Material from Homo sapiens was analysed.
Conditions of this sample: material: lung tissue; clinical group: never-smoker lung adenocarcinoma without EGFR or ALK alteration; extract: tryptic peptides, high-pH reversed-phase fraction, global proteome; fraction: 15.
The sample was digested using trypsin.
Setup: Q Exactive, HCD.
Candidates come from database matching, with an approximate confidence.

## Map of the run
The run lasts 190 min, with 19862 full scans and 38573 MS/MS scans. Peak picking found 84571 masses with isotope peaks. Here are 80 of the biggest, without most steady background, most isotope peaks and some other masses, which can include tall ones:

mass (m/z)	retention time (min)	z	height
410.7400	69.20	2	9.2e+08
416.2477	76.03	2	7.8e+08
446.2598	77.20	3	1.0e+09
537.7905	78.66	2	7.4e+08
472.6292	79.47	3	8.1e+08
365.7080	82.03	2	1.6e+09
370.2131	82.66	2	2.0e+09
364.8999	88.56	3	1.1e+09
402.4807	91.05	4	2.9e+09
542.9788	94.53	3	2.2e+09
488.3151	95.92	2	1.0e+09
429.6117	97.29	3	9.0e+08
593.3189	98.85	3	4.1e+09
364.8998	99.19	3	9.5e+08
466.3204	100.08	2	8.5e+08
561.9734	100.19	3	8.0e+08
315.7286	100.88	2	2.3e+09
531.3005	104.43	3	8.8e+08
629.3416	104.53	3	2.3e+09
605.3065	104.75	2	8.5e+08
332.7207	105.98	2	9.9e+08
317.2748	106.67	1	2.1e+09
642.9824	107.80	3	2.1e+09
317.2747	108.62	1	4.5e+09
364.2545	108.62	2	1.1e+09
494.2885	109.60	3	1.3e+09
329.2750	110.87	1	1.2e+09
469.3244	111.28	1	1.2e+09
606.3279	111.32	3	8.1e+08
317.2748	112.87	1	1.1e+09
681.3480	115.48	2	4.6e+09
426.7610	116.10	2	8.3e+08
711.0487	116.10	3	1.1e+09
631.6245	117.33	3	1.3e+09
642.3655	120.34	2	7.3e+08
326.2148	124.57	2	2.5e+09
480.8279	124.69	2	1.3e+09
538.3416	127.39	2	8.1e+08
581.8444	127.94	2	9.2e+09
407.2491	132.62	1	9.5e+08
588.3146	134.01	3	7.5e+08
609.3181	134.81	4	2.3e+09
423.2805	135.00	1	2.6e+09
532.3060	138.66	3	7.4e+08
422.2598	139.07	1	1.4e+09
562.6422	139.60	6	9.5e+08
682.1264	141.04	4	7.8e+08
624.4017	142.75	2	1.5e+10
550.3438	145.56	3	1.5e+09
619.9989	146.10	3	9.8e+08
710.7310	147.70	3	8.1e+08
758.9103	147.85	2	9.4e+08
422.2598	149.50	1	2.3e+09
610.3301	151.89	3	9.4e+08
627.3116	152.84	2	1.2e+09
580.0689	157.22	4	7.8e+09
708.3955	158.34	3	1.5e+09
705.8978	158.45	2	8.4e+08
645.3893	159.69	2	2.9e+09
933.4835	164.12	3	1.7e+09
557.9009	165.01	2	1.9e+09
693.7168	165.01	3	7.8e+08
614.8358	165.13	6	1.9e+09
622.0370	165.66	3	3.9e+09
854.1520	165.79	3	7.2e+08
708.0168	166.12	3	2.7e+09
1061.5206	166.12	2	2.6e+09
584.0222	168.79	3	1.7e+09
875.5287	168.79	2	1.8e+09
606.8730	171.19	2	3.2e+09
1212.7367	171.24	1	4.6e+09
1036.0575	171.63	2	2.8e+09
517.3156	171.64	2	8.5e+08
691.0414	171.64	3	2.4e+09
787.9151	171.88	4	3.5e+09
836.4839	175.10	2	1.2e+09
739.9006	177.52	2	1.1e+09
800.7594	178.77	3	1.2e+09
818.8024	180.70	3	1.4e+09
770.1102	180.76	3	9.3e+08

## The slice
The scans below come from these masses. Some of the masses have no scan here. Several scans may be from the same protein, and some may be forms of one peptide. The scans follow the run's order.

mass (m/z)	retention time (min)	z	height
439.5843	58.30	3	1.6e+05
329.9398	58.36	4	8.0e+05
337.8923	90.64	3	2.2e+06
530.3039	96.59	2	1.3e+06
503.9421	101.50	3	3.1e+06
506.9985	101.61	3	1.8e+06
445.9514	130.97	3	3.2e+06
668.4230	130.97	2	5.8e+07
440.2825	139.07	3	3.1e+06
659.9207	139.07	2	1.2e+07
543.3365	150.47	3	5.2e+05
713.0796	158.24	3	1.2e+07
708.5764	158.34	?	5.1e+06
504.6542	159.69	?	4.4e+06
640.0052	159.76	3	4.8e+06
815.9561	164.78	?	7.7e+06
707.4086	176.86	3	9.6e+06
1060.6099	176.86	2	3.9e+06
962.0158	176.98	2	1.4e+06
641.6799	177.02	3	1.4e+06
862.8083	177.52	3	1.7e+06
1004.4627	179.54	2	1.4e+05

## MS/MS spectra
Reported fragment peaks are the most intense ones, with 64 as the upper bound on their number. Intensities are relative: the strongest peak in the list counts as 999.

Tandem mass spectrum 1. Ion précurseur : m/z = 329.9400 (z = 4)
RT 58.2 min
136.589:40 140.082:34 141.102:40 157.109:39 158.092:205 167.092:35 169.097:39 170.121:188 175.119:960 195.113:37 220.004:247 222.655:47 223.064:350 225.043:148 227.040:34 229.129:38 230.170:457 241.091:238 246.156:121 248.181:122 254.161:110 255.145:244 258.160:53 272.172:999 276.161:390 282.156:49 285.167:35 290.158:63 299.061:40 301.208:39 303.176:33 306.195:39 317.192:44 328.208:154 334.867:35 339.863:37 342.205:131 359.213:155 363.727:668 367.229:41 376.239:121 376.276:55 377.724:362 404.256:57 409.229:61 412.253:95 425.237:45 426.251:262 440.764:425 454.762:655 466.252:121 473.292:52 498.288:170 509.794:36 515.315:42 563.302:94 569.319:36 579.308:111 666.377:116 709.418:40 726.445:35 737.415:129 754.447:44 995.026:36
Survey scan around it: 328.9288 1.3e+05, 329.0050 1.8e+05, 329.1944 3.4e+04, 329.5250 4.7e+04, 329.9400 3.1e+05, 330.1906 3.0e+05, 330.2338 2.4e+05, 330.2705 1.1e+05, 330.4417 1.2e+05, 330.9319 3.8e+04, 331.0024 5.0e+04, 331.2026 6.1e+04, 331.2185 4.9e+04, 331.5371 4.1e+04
Sequence: (tmt)-ERPAAPGHPR (near certain)
Protein: Ubiquitin domain-containing protein 1 (UBTD1, Q9HAC8)
Marked peaks: 272.17 -> y(2), 175.12 -> y(1), 454.76 -> b(7)^2+, 230.17 -> tag ion, 377.72 -> b(5)^2+, 426.25 -> b(6)^2+, 255.15 -> y(2)-17, 158.09 -> y(1)-17, 498.29 -> b(2)-17, 359.21 -> b(1), 342.21 -> b(4)^2+, 737.42 -> b(5)-17, 466.25 -> y(4), 666.38 -> b(4)-17, 254.16 -> y(2)-18, 563.30 -> y(5), 409.23 -> y(3), 258.16 -> b(2)^2+, 282.16 -> y(5)^2+, 754.45 -> b(5), 515.32 -> b(2), 141.10 -> int(PA-28), 136.59 -> y(2)^2+, 169.10 -> int(PA), 157.11 -> y(1)-18, 726.45 -> a(5)

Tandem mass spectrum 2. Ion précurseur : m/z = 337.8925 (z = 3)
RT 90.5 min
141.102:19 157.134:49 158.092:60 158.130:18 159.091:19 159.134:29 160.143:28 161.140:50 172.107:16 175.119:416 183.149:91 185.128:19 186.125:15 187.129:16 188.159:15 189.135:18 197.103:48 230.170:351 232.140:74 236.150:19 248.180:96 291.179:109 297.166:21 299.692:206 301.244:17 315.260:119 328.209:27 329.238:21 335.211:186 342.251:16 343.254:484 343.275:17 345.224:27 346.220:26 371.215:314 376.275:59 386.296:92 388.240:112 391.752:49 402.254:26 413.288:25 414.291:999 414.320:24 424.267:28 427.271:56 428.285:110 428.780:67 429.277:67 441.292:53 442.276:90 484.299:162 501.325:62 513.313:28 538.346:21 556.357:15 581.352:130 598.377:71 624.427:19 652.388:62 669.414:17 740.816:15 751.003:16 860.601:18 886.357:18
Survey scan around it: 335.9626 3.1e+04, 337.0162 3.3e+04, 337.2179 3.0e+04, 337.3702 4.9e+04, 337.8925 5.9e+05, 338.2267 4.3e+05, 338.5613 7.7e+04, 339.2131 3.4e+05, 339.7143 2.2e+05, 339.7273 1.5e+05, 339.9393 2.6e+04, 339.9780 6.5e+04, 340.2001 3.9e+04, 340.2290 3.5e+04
Sequence: (tmt)-LAPIGRR (toss-up); alternatively (tmt)-LAPLGRR (toss-up)
Leucine and isoleucine cannot be told apart here.
Protein: TERF1-interacting nuclear factor 2 (TINF2, Q9BSI4) (or a close relative)
Marked peaks, assuming the first: 414.29 -> b(2), 343.25 -> b(1), 175.12 -> y(1), 230.17 -> tag ion, 371.22 -> y(3)-17, 299.69 -> y(5)^2+, 335.21 -> y(6)^2+, 484.30 -> y(4)-17, 581.35 -> y(5)-17, 315.26 -> a(1), 388.24 -> y(3), 291.18 -> y(5)-17^2+, 386.30 -> a(2), 598.38 -> y(5), 501.33 -> y(4), 652.39 -> y(6)-17, 158.09 -> y(1)-17, 424.27 -> int(PIGR), 624.43 -> b(4), 669.41 -> y(6)

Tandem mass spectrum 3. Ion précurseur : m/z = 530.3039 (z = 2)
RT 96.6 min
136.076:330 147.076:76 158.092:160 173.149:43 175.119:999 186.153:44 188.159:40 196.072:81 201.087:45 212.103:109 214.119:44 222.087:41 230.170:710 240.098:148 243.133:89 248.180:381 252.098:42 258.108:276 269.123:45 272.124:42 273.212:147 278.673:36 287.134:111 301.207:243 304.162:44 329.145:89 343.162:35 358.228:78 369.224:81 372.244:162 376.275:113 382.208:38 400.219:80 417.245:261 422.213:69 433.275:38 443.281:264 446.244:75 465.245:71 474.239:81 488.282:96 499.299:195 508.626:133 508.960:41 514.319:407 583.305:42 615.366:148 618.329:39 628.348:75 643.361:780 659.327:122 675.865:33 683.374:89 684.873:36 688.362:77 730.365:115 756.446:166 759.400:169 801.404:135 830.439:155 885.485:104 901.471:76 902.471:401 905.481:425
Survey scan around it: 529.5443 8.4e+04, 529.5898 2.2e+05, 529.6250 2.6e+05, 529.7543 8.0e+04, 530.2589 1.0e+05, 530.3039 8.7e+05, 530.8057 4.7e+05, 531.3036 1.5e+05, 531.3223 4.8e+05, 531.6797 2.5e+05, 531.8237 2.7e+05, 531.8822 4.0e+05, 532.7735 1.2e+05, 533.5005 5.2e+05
Sequence: (tmt)-AAAAELER (near certain)
Protein: Chondroitin sulfate glucuronyltransferase (CHPF2, Q9P2E5)
Marked peaks: 175.12 -> y(1), 643.36 -> b(5), 230.17 -> tag ion, 514.32 -> b(4), 443.28 -> b(3), 417.25 -> y(3), 301.21 -> b(1), 759.40 -> y(7), 756.45 -> b(6), 372.24 -> b(2), 158.09 -> y(1)-17, 615.37 -> a(5), 273.21 -> a(1), 287.13 -> y(2)-17, 885.49 -> b(7), 243.13 -> int(EL), 400.22 -> y(3)-17, 688.36 -> y(6), 201.09 -> int(AE), 304.16 -> y(2), 214.12 -> int(AAA), 272.12 -> int(AAE), 343.16 -> int(AAAE)

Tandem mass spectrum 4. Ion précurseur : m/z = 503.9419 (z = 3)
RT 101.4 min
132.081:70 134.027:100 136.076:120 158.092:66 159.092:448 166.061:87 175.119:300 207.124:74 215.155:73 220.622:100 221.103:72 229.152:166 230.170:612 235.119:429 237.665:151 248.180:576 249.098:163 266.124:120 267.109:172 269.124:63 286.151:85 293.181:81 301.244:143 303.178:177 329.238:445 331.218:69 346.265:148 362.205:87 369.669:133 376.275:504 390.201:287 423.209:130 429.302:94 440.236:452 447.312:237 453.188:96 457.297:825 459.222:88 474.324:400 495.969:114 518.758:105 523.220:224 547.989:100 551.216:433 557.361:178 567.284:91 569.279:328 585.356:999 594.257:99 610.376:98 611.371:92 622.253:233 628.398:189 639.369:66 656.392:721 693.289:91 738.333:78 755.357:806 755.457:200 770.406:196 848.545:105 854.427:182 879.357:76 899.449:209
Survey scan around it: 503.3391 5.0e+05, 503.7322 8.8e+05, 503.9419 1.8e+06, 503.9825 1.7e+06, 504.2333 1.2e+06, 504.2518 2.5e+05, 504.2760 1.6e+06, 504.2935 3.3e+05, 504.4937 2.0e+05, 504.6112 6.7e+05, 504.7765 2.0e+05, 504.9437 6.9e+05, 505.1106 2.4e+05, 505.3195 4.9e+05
Sequence: (tmt)-VQQAVWEHQR (near certain)
Protein: Arylsulfatase L (ARSL, P51690)
Marked peaks: 585.36 -> b(3), 457.30 -> b(2), 755.36 -> y(5), 656.39 -> b(4), 230.17 -> tag ion, 440.24 -> y(3), 159.09 -> Imm-W, 329.24 -> b(1), 569.28 -> y(4), 175.12 -> y(1), 755.46 -> b(5), 628.40 -> a(4), 854.43 -> y(6), 557.36 -> a(3), 303.18 -> y(2), 267.11 -> int(EH), 249.10 -> int(EH-18), 301.24 -> a(1), 369.67 -> y(5)-17^2+, 423.21 -> y(3)-17, 266.12 -> int(HQ), 220.62 -> y(3)^2+, 453.19 -> int(WEH), 429.30 -> a(2), 286.15 -> y(2)-17, 738.33 -> y(5)-17, 639.37 -> b(4)-17, 158.09 -> y(1)-17

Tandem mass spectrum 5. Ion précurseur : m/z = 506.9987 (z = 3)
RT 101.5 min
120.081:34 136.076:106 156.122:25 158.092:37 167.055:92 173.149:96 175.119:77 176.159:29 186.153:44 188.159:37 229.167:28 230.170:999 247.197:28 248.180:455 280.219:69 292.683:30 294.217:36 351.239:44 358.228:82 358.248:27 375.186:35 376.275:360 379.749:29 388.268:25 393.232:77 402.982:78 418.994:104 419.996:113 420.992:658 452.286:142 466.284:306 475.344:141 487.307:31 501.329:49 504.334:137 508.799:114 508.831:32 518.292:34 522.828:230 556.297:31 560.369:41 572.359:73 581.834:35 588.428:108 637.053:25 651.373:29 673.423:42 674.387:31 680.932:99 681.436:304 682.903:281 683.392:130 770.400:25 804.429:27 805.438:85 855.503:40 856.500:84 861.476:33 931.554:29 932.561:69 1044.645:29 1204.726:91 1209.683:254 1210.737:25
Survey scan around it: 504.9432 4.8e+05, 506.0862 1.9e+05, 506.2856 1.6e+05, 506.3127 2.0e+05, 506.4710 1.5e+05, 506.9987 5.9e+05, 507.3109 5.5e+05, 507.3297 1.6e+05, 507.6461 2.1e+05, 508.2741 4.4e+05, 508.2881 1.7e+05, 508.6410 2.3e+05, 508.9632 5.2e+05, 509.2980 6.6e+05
Sequence: (tmt)-K(tmt)NTELVK(tmt) (very likely)
Protein: Deubiquitinating protein VCPIP1 (VCPIP1, Q96JH7)
Marked peaks: 230.17 -> tag ion, 376.28 -> y(1), 466.28 -> b(4)^2+, 522.83 -> b(5)^2+, 475.34 -> y(2), 588.43 -> y(3), 572.36 -> b(6)^2+, 932.56 -> y(6), 351.24 -> b(2)^2+, 294.22 -> b(1)^2+, 931.55 -> b(4), 1044.65 -> b(5)

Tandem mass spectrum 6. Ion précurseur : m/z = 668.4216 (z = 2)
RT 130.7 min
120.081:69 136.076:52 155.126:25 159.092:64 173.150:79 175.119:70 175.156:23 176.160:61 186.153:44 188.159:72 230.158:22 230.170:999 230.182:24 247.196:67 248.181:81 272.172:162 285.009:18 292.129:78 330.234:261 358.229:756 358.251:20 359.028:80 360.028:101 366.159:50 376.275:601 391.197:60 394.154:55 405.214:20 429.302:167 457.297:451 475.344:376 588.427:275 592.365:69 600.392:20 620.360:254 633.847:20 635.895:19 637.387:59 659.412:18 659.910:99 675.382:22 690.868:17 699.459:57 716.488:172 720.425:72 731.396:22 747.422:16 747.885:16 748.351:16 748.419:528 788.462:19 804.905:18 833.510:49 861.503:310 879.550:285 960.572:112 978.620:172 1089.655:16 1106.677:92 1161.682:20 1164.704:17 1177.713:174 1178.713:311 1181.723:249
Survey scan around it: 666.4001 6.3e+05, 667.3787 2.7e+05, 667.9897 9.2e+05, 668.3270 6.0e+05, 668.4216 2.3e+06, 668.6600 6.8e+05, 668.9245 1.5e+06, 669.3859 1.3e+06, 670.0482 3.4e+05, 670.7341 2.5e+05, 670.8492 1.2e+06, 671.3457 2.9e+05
Sequence: (tmt)-QVYQIVK(tmt) (near certain)
Protein: N-acetylneuraminate-9-phosphate synthase (NANS, Q9NR45)
Marked peaks: 230.17 -> tag ion, 358.23 -> b(1), 376.28 -> y(1), 748.42 -> b(4), 457.30 -> b(2), 475.34 -> y(2), 861.50 -> b(5), 879.55 -> y(5), 588.43 -> y(3), 330.23 -> a(1), 620.36 -> b(3), 716.49 -> y(4), 978.62 -> y(6), 429.30 -> a(2), 960.57 -> b(6), 659.91 -> precursor-17^2+, 292.13 -> int(YQ), 720.43 -> a(4), 592.37 -> a(3), 391.20 -> int(VYQ), 699.46 -> y(4)-17, 136.08 -> Imm-Y, 833.51 -> a(5), 731.40 -> b(4)-17, 405.21 -> int(YQI), 659.41 -> precursor-18^2+

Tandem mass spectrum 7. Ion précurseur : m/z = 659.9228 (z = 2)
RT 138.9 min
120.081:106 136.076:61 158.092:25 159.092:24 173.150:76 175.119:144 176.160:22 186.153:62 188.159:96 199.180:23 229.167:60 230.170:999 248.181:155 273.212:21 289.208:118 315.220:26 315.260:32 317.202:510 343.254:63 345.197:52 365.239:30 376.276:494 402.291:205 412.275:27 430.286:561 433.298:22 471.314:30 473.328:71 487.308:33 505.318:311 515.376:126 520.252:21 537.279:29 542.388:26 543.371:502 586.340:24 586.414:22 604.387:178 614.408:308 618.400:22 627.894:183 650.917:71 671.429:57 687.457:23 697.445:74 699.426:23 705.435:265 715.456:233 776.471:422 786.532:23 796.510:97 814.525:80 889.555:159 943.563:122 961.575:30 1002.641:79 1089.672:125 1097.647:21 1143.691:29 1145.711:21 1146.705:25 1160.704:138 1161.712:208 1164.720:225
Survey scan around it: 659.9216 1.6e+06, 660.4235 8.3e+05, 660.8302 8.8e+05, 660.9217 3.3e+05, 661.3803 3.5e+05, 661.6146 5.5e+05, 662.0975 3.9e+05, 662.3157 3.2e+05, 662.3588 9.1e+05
Sequence: (tmt)-SLIATVEK(tmt) (near certain)
Protein: Cullin-4B (CUL4B, Q13620)
Marked peaks: 230.17 -> tag ion, 430.29 -> b(2), 317.20 -> b(1), 543.37 -> b(3), 376.28 -> y(1), 776.47 -> y(5), 505.32 -> y(2), 614.41 -> b(4), 705.44 -> y(4), 715.46 -> b(5), 402.29 -> a(2), 604.39 -> y(3), 889.56 -> y(6), 515.38 -> a(3), 943.56 -> b(7), 289.21 -> a(1), 796.51 -> b(6)-18, 814.53 -> b(6), 1002.64 -> y(7), 697.45 -> b(5)-18, 650.92 -> precursor-18^2+, 487.31 -> y(2)-18, 412.28 -> b(2)-18, 786.53 -> a(6), 687.46 -> a(5), 586.41 -> a(4)

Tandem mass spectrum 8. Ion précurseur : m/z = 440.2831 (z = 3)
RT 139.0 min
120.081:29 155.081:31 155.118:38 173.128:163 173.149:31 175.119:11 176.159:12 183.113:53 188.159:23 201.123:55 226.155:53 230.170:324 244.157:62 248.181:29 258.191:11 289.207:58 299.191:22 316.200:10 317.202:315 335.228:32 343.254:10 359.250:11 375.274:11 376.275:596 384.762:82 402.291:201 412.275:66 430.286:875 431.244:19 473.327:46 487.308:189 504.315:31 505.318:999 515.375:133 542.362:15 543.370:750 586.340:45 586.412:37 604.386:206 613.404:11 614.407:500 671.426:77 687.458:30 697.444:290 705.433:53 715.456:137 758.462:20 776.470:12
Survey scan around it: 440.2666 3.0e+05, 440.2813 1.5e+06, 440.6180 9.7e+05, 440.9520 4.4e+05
The same neutral mass as scan 7, in a different charge state and at about the same time. The peaks in common include scan 7's b(3), b(4), b(5), y(1), y(2), y(3), y(4) and y(5).
Sequence: (tmt)-SLIATVEK(tmt) (near certain)
Protein: Cullin-4B (CUL4B, Q13620)
Marked peaks: 505.32 -> y(2), 430.29 -> b(2), 543.37 -> b(3), 376.28 -> y(1), 614.41 -> b(4), 230.17 -> tag ion, 317.20 -> b(1), 697.44 -> b(5)-18, 604.39 -> y(3), 402.29 -> a(2), 487.31 -> y(2)-18, 173.13 -> int(TV-28), 715.46 -> b(5), 515.38 -> a(3), 412.28 -> b(2)-18, 244.16 -> y(2)-18^2+, 289.21 -> a(1), 201.12 -> int(TV), 705.43 -> y(4), 183.11 -> int(TV-18), 586.41 -> a(4), 687.46 -> a(5), 758.46 -> y(5)-18, 776.47 -> y(5), 359.25 -> y(1)-17

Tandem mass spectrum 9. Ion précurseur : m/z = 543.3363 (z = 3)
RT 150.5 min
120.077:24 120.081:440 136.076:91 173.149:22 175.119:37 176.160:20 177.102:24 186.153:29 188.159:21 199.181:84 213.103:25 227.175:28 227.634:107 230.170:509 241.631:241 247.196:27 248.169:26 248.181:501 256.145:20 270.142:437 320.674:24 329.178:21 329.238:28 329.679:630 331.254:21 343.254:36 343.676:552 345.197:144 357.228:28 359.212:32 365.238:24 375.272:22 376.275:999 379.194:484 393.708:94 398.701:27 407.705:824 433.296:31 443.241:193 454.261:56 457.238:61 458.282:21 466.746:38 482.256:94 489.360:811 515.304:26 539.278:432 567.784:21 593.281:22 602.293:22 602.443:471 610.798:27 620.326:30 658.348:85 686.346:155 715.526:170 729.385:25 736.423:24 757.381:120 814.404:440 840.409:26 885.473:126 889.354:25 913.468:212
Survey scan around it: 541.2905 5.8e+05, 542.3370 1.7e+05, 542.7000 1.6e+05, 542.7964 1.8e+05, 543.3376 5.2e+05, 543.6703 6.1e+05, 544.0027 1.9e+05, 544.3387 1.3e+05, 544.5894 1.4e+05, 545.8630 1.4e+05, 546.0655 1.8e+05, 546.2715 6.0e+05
Sequence: (tmt)-DHGFAGVILIK(tmt) (near certain)
Protein: F-actin-capping protein subunit beta (CAPZB, P47756)
Marked peaks: 376.28 -> y(1), 407.71 -> b(6)^2+, 489.36 -> y(2), 343.68 -> b(4)^2+, 230.17 -> tag ion, 379.19 -> b(5)^2+, 602.44 -> y(3), 120.08 -> Imm-F, 814.40 -> b(6), 270.14 -> b(3)^2+, 539.28 -> b(3), 241.63 -> b(2)^2+, 913.47 -> b(7), 715.53 -> y(4), 686.35 -> b(4), 345.20 -> b(1), 885.47 -> a(7), 757.38 -> b(5), 482.26 -> b(2), 658.35 -> a(4), 199.18 -> int(IL-28), 457.24 -> b(7)^2+, 454.26 -> a(2), 227.18 -> int(IL), 398.70 -> b(6)-18^2+, 729.39 -> a(5)

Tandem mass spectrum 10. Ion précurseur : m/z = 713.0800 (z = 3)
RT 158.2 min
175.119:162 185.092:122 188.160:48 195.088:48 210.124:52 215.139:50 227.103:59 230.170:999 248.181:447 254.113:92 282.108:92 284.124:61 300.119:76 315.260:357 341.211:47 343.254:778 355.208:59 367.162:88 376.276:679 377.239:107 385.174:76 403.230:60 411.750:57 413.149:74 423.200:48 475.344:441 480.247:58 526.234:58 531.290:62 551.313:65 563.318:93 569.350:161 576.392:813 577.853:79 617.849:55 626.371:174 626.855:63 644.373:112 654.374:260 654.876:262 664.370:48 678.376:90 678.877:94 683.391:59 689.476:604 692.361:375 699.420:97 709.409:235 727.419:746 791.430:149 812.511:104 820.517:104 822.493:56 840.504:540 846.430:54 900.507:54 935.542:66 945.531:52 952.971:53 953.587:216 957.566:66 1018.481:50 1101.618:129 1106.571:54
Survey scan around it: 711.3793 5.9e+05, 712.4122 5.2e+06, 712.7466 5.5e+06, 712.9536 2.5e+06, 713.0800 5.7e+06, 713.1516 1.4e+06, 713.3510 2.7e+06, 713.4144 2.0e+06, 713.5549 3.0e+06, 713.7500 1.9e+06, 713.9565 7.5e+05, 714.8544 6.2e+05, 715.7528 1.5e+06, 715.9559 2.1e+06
Sequence: (tmt)-IPEGTILTM(ox)DMLTVK(tmt) selected as M+1 (very likely)
Protein: N-acetylneuraminate-9-phosphate synthase (NANS, Q9NR45)
Marked peaks: 230.17 -> tag ion, 576.39 -> y(3), 343.25 -> b(1), 727.42 -> b(5), 376.28 -> y(1), 689.48 -> y(4), 840.50 -> b(6), 475.34 -> y(2), 315.26 -> a(1), 709.41 -> b(5)-18, 953.59 -> b(7), 626.37 -> b(4), 569.35 -> b(3), 820.52 -> y(5), 812.51 -> a(6), 699.42 -> a(5), 385.17 -> int(PEGT), 935.54 -> y(6), 284.12 -> int(PEG), 227.10 -> int(PE), 822.49 -> b(6)-18, 215.14 -> int(TI)

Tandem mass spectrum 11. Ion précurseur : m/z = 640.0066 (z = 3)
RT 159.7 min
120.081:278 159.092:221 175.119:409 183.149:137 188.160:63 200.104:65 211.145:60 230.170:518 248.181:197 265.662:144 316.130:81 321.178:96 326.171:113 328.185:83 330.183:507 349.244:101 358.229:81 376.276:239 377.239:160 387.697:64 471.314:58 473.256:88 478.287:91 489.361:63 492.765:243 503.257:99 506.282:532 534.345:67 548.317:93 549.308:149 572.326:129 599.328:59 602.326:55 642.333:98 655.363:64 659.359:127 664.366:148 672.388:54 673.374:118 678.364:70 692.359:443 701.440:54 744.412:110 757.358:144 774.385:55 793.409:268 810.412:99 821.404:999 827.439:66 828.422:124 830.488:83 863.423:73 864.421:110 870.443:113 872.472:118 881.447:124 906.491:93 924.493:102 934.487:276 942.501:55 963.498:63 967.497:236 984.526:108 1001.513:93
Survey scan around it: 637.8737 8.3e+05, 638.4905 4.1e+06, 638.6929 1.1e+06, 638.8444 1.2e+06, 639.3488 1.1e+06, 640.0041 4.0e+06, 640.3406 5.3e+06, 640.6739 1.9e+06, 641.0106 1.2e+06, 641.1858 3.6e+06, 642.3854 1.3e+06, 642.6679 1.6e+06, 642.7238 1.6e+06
Sequence: (tmt)-FEWELPLDEAQRR (near certain)
Protein: Extended synaptotagmin-1 (ESYT1, Q9BSJ8)
Marked peaks: 821.40 -> b(4), 506.28 -> b(2), 230.17 -> tag ion, 330.18 -> y(5)^2+, 692.36 -> b(3), 175.12 -> y(1), 120.08 -> Imm-F, 934.49 -> b(5), 793.41 -> a(4), 492.77 -> y(8)^2+, 967.50 -> y(8)-17, 159.09 -> Imm-W, 377.24 -> b(1), 549.31 -> y(9)^2+, 664.37 -> a(3), 757.36 -> y(6)-17, 265.66 -> y(4)^2+, 183.15 -> int(LP-28), 659.36 -> y(5), 870.44 -> y(7)-17, 326.17 -> int(PLD), 984.53 -> y(8), 349.24 -> a(1), 642.33 -> y(5)-17, 321.18 -> y(5)-18^2+, 906.49 -> a(5), 478.29 -> a(2), 316.13 -> int(EW), 200.10 -> int(AQ), 387.70 -> y(6)^2+, 211.15 -> int(LP), 774.39 -> y(6)

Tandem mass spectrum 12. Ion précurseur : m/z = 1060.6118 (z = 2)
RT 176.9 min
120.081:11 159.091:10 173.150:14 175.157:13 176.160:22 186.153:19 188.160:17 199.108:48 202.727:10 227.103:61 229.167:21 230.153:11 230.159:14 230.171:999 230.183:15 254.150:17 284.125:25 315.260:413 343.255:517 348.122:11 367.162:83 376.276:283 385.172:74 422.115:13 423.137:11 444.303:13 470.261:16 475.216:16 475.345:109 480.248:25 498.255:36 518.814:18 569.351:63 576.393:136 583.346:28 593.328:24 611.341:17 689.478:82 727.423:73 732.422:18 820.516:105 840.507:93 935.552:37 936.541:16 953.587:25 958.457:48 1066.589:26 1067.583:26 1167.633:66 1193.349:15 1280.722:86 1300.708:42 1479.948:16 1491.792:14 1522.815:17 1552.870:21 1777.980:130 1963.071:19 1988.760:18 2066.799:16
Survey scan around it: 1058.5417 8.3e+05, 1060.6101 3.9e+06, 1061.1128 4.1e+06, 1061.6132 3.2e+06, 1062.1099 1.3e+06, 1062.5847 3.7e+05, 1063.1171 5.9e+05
Sequence: (tmt)-IPEGTILTMDMLTVK(tmt) (near certain)
Protein: N-acetylneuraminate-9-phosphate synthase (NANS, Q9NR45)
Marked peaks: 230.17 -> tag ion, 343.26 -> b(1), 315.26 -> a(1), 376.28 -> y(1), 576.39 -> y(3), 1777.98 -> y(14), 475.35 -> y(2), 820.52 -> y(5), 840.51 -> b(6), 1280.72 -> y(9), 689.48 -> y(4), 385.17 -> int(PEGT), 727.42 -> b(5), 1167.63 -> y(8), 569.35 -> b(3), 227.10 -> int(PE), 199.11 -> int(PE-28), 1300.71 -> b(10), 935.55 -> y(6), 498.26 -> int(PEGTI), 1067.58 -> y(7) M+1, 1066.59 -> y(7), 953.59 -> b(7), 284.13 -> int(PEG), 611.34 -> int(PEGTIL), 348.12 -> int(TMD)

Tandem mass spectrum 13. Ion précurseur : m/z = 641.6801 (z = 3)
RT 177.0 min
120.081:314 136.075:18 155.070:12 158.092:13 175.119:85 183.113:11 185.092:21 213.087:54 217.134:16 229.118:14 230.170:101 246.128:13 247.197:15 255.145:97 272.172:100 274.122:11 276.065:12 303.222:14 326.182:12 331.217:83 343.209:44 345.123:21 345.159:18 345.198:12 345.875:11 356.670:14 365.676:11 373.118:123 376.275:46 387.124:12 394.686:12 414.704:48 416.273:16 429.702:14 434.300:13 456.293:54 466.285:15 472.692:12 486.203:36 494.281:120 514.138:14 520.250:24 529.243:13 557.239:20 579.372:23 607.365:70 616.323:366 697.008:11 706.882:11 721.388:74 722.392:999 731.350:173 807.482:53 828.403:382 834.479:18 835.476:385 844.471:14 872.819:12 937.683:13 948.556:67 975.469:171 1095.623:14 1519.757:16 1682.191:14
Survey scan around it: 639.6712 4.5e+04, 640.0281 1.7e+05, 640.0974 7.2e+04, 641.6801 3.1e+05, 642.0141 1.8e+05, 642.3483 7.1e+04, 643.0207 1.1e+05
Sequence: (tmt)-TYIDLIFPDC(cam)LAPR (near certain)
Protein: Transcobalamin-2 (TCN2, P20062)
Marked peaks: 722.39 -> b(4), 835.48 -> b(5), 828.40 -> y(7), 616.32 -> y(5), 120.08 -> Imm-F, 731.35 -> y(6), 975.47 -> y(8), 373.12 -> int(PDC(cam)), 494.28 -> b(2), 230.17 -> tag ion, 272.17 -> y(2), 255.15 -> y(2)-17, 175.12 -> y(1), 331.22 -> b(1), 607.37 -> b(3), 948.56 -> b(6), 213.09 -> int(PD), 456.29 -> y(4), 807.48 -> a(5), 414.70 -> y(7)^2+, 343.21 -> y(3), 486.20 -> int(PDC(cam)L), 579.37 -> a(3), 185.09 -> int(PD-28), 557.24 -> int(PDC(cam)LA), 345.16 -> int(C(cam)LA), 136.08 -> Imm-Y, 466.29 -> a(2), 303.22 -> a(1), 229.12 -> int(ID), 1095.62 -> b(7), 246.13 -> int(C(cam)L-28), 158.09 -> y(1)-17, 276.07 -> int(DC(cam)), 326.18 -> y(3)-17, 274.12 -> int(C(cam)L)

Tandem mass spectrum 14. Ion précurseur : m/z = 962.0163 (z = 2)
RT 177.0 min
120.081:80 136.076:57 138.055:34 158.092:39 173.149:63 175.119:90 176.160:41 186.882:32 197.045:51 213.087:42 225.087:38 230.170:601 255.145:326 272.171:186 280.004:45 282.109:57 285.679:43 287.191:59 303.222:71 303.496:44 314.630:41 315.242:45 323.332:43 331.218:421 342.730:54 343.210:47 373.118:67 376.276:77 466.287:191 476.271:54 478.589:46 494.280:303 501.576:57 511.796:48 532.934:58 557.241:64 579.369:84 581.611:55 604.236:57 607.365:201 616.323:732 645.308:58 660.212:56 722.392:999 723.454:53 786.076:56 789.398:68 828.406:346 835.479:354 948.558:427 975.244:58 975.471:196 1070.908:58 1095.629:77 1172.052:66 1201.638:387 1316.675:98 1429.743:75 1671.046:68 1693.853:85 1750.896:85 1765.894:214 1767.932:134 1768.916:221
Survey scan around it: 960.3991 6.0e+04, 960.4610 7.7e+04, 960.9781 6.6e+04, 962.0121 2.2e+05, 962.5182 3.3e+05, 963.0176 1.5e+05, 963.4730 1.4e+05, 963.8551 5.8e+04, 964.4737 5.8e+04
The same neutral mass as scan 13, in a different charge state and at about the same time. The peaks in common include scan 13's b(6), b(7), y(1), y(2), y(3), y(5), y(7) and y(8).
Sequence: (tmt)-TYIDLIFPDC(cam)LAPR (near certain)
Protein: Transcobalamin-2 (TCN2, P20062)
Marked peaks: 722.39 -> b(4), 616.32 -> y(5), 230.17 -> tag ion, 948.56 -> b(6), 331.22 -> b(1), 1201.64 -> y(10), 835.48 -> b(5), 828.41 -> y(7), 255.15 -> y(2)-17, 494.28 -> b(2), 607.37 -> b(3), 975.47 -> y(8), 466.29 -> a(2), 272.17 -> y(2), 1316.68 -> y(11), 175.12 -> y(1), 579.37 -> a(3), 120.08 -> Imm-F, 1095.63 -> b(7), 1429.74 -> y(12), 303.22 -> a(1), 373.12 -> int(PDC(cam)), 557.24 -> int(PDC(cam)LA), 136.08 -> Imm-Y, 476.27 -> b(2)-18, 343.21 -> y(3), 213.09 -> int(PD), 158.09 -> y(1)-17

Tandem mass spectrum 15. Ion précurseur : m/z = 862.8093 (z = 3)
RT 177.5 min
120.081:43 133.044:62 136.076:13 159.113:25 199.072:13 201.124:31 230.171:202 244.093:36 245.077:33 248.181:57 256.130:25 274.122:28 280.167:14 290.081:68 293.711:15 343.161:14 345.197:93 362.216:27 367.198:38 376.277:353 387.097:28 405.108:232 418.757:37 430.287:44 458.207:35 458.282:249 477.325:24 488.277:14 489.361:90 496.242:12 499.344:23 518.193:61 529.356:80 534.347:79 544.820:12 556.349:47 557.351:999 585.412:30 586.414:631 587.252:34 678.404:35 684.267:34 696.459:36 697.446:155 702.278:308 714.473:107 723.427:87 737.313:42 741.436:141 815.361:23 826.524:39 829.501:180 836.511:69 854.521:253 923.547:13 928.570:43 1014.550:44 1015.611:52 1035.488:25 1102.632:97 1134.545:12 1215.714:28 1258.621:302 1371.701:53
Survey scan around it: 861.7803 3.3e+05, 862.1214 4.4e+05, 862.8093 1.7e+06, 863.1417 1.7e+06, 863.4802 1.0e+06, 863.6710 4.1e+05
Sequence: (tmt)-DLVPSLC(cam)EDLLSSVDQPLK(tmt) (near certain)
Protein: F-actin-capping protein subunit beta (CAPZB, P47756)
Marked peaks: 557.35 -> b(3), 586.41 -> y(3), 376.28 -> y(1), 702.28 -> int(PSLC(cam)ED), 1258.62 -> b(9), 854.52 -> b(6), 458.28 -> b(2), 405.11 -> int(C(cam)ED), 230.17 -> tag ion, 829.50 -> y(5), 697.45 -> y(4)-17, 741.44 -> b(5), 714.47 -> y(4), 1102.63 -> y(8), 345.20 -> b(1), 489.36 -> y(2), 723.43 -> b(5)-18, 529.36 -> a(3), 836.51 -> b(6)-18, 290.08 -> int(C(cam)E), 133.04 -> Imm-C(cam), 518.19 -> int(LC(cam)ED), 1371.70 -> b(10), 430.29 -> a(2), 1014.55 -> b(7), 928.57 -> y(6), 826.52 -> a(6), 696.46 -> y(4)-18, 244.09 -> int(DQ), 458.21 -> int(PSLC(cam)), 587.25 -> int(PSLC(cam)E), 245.08 -> int(ED), 201.12 -> int(SL), 274.12 -> int(LC(cam)), 1215.71 -> y(9), 387.10 -> int(C(cam)ED-18), 293.71 -> y(3)^2+, 343.16 -> int(VDQ)

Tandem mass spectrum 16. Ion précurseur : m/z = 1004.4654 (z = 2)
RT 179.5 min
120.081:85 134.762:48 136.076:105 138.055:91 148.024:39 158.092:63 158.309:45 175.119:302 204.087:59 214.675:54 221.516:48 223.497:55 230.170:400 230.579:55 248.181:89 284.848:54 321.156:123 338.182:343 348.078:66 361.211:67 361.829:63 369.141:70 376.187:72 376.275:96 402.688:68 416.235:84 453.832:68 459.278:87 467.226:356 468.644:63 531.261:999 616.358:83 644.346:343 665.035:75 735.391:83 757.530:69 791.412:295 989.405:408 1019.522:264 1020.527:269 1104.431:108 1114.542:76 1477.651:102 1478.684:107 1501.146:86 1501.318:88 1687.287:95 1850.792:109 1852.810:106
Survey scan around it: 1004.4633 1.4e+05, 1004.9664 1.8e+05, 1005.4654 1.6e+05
Sequence: (tmt)-GEDIFLDMFEDEYR (near certain)
Protein: Protein CLEC16A (CLEC16A, Q2KHT3)
Marked peaks: 531.26 -> b(3), 989.41 -> y(7), 230.17 -> tag ion, 467.23 -> y(3), 338.18 -> y(2), 644.35 -> b(4), 175.12 -> y(1), 791.41 -> b(5), 1020.53 -> b(7) M+1, 1019.52 -> b(7), 321.16 -> y(2)-17, 1104.43 -> y(8), 136.08 -> Imm-Y, 120.08 -> Imm-F, 416.24 -> b(2), 376.19 -> int(DIF), 158.09 -> y(1)-17

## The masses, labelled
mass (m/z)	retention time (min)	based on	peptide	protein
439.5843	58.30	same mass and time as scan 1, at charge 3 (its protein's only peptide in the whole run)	(tmt)-ERPAAPGHPR	UBTD1 (rests on one peptide)
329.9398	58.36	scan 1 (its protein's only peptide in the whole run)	(tmt)-ERPAAPGHPR	UBTD1 (rests on one peptide)
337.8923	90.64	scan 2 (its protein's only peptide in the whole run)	(tmt)-LAPIGRR (I or L uncertain)	TINF2 (or a close relative) (rests on one peptide)
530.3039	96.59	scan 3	(tmt)-AAAAELER	CHPF2
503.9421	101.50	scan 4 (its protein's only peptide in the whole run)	(tmt)-VQQAVWEHQR	ARSL (rests on one peptide)
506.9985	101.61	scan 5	(tmt)-K(tmt)NTELVK(tmt)	VCPIP1
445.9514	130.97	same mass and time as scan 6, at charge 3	(tmt)-QVYQIVK(tmt)	NANS
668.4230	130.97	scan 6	(tmt)-QVYQIVK(tmt)	NANS
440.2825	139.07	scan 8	(tmt)-SLIATVEK(tmt)	CUL4B
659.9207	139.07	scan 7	(tmt)-SLIATVEK(tmt)	CUL4B
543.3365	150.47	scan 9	(tmt)-DHGFAGVILIK(tmt)	CAPZB
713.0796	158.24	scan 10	(tmt)-IPEGTILTM(ox)DMLTVK(tmt) selected as M+1	NANS
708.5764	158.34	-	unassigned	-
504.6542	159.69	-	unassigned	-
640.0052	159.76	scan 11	(tmt)-FEWELPLDEAQRR	ESYT1
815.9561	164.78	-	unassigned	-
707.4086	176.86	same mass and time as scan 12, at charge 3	(tmt)-IPEGTILTMDMLTVK(tmt)	NANS
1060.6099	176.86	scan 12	(tmt)-IPEGTILTMDMLTVK(tmt)	NANS
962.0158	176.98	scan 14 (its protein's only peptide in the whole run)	(tmt)-TYIDLIFPDC(cam)LAPR	TCN2 (rests on one peptide)
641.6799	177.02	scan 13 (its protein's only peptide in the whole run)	(tmt)-TYIDLIFPDC(cam)LAPR	TCN2 (rests on one peptide)
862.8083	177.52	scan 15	(tmt)-DLVPSLC(cam)EDLLSSVDQPLK(tmt)	CAPZB
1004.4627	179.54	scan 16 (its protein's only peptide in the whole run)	(tmt)-GEDIFLDMFEDEYR	CLEC16A (rests on one peptide)

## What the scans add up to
- Scans 6, 10 and 12: 2 peptides of N-acetylneuraminate-9-phosphate synthase (NANS, Q9NR45). These scans cover residues 167-173 and 301-315 of its 359 residues.
- Scans 9 and 15: 2 peptides of F-actin-capping protein subunit beta (CAPZB, P47756). These scans cover residues 30-48 and 125-135 of its 272 residues.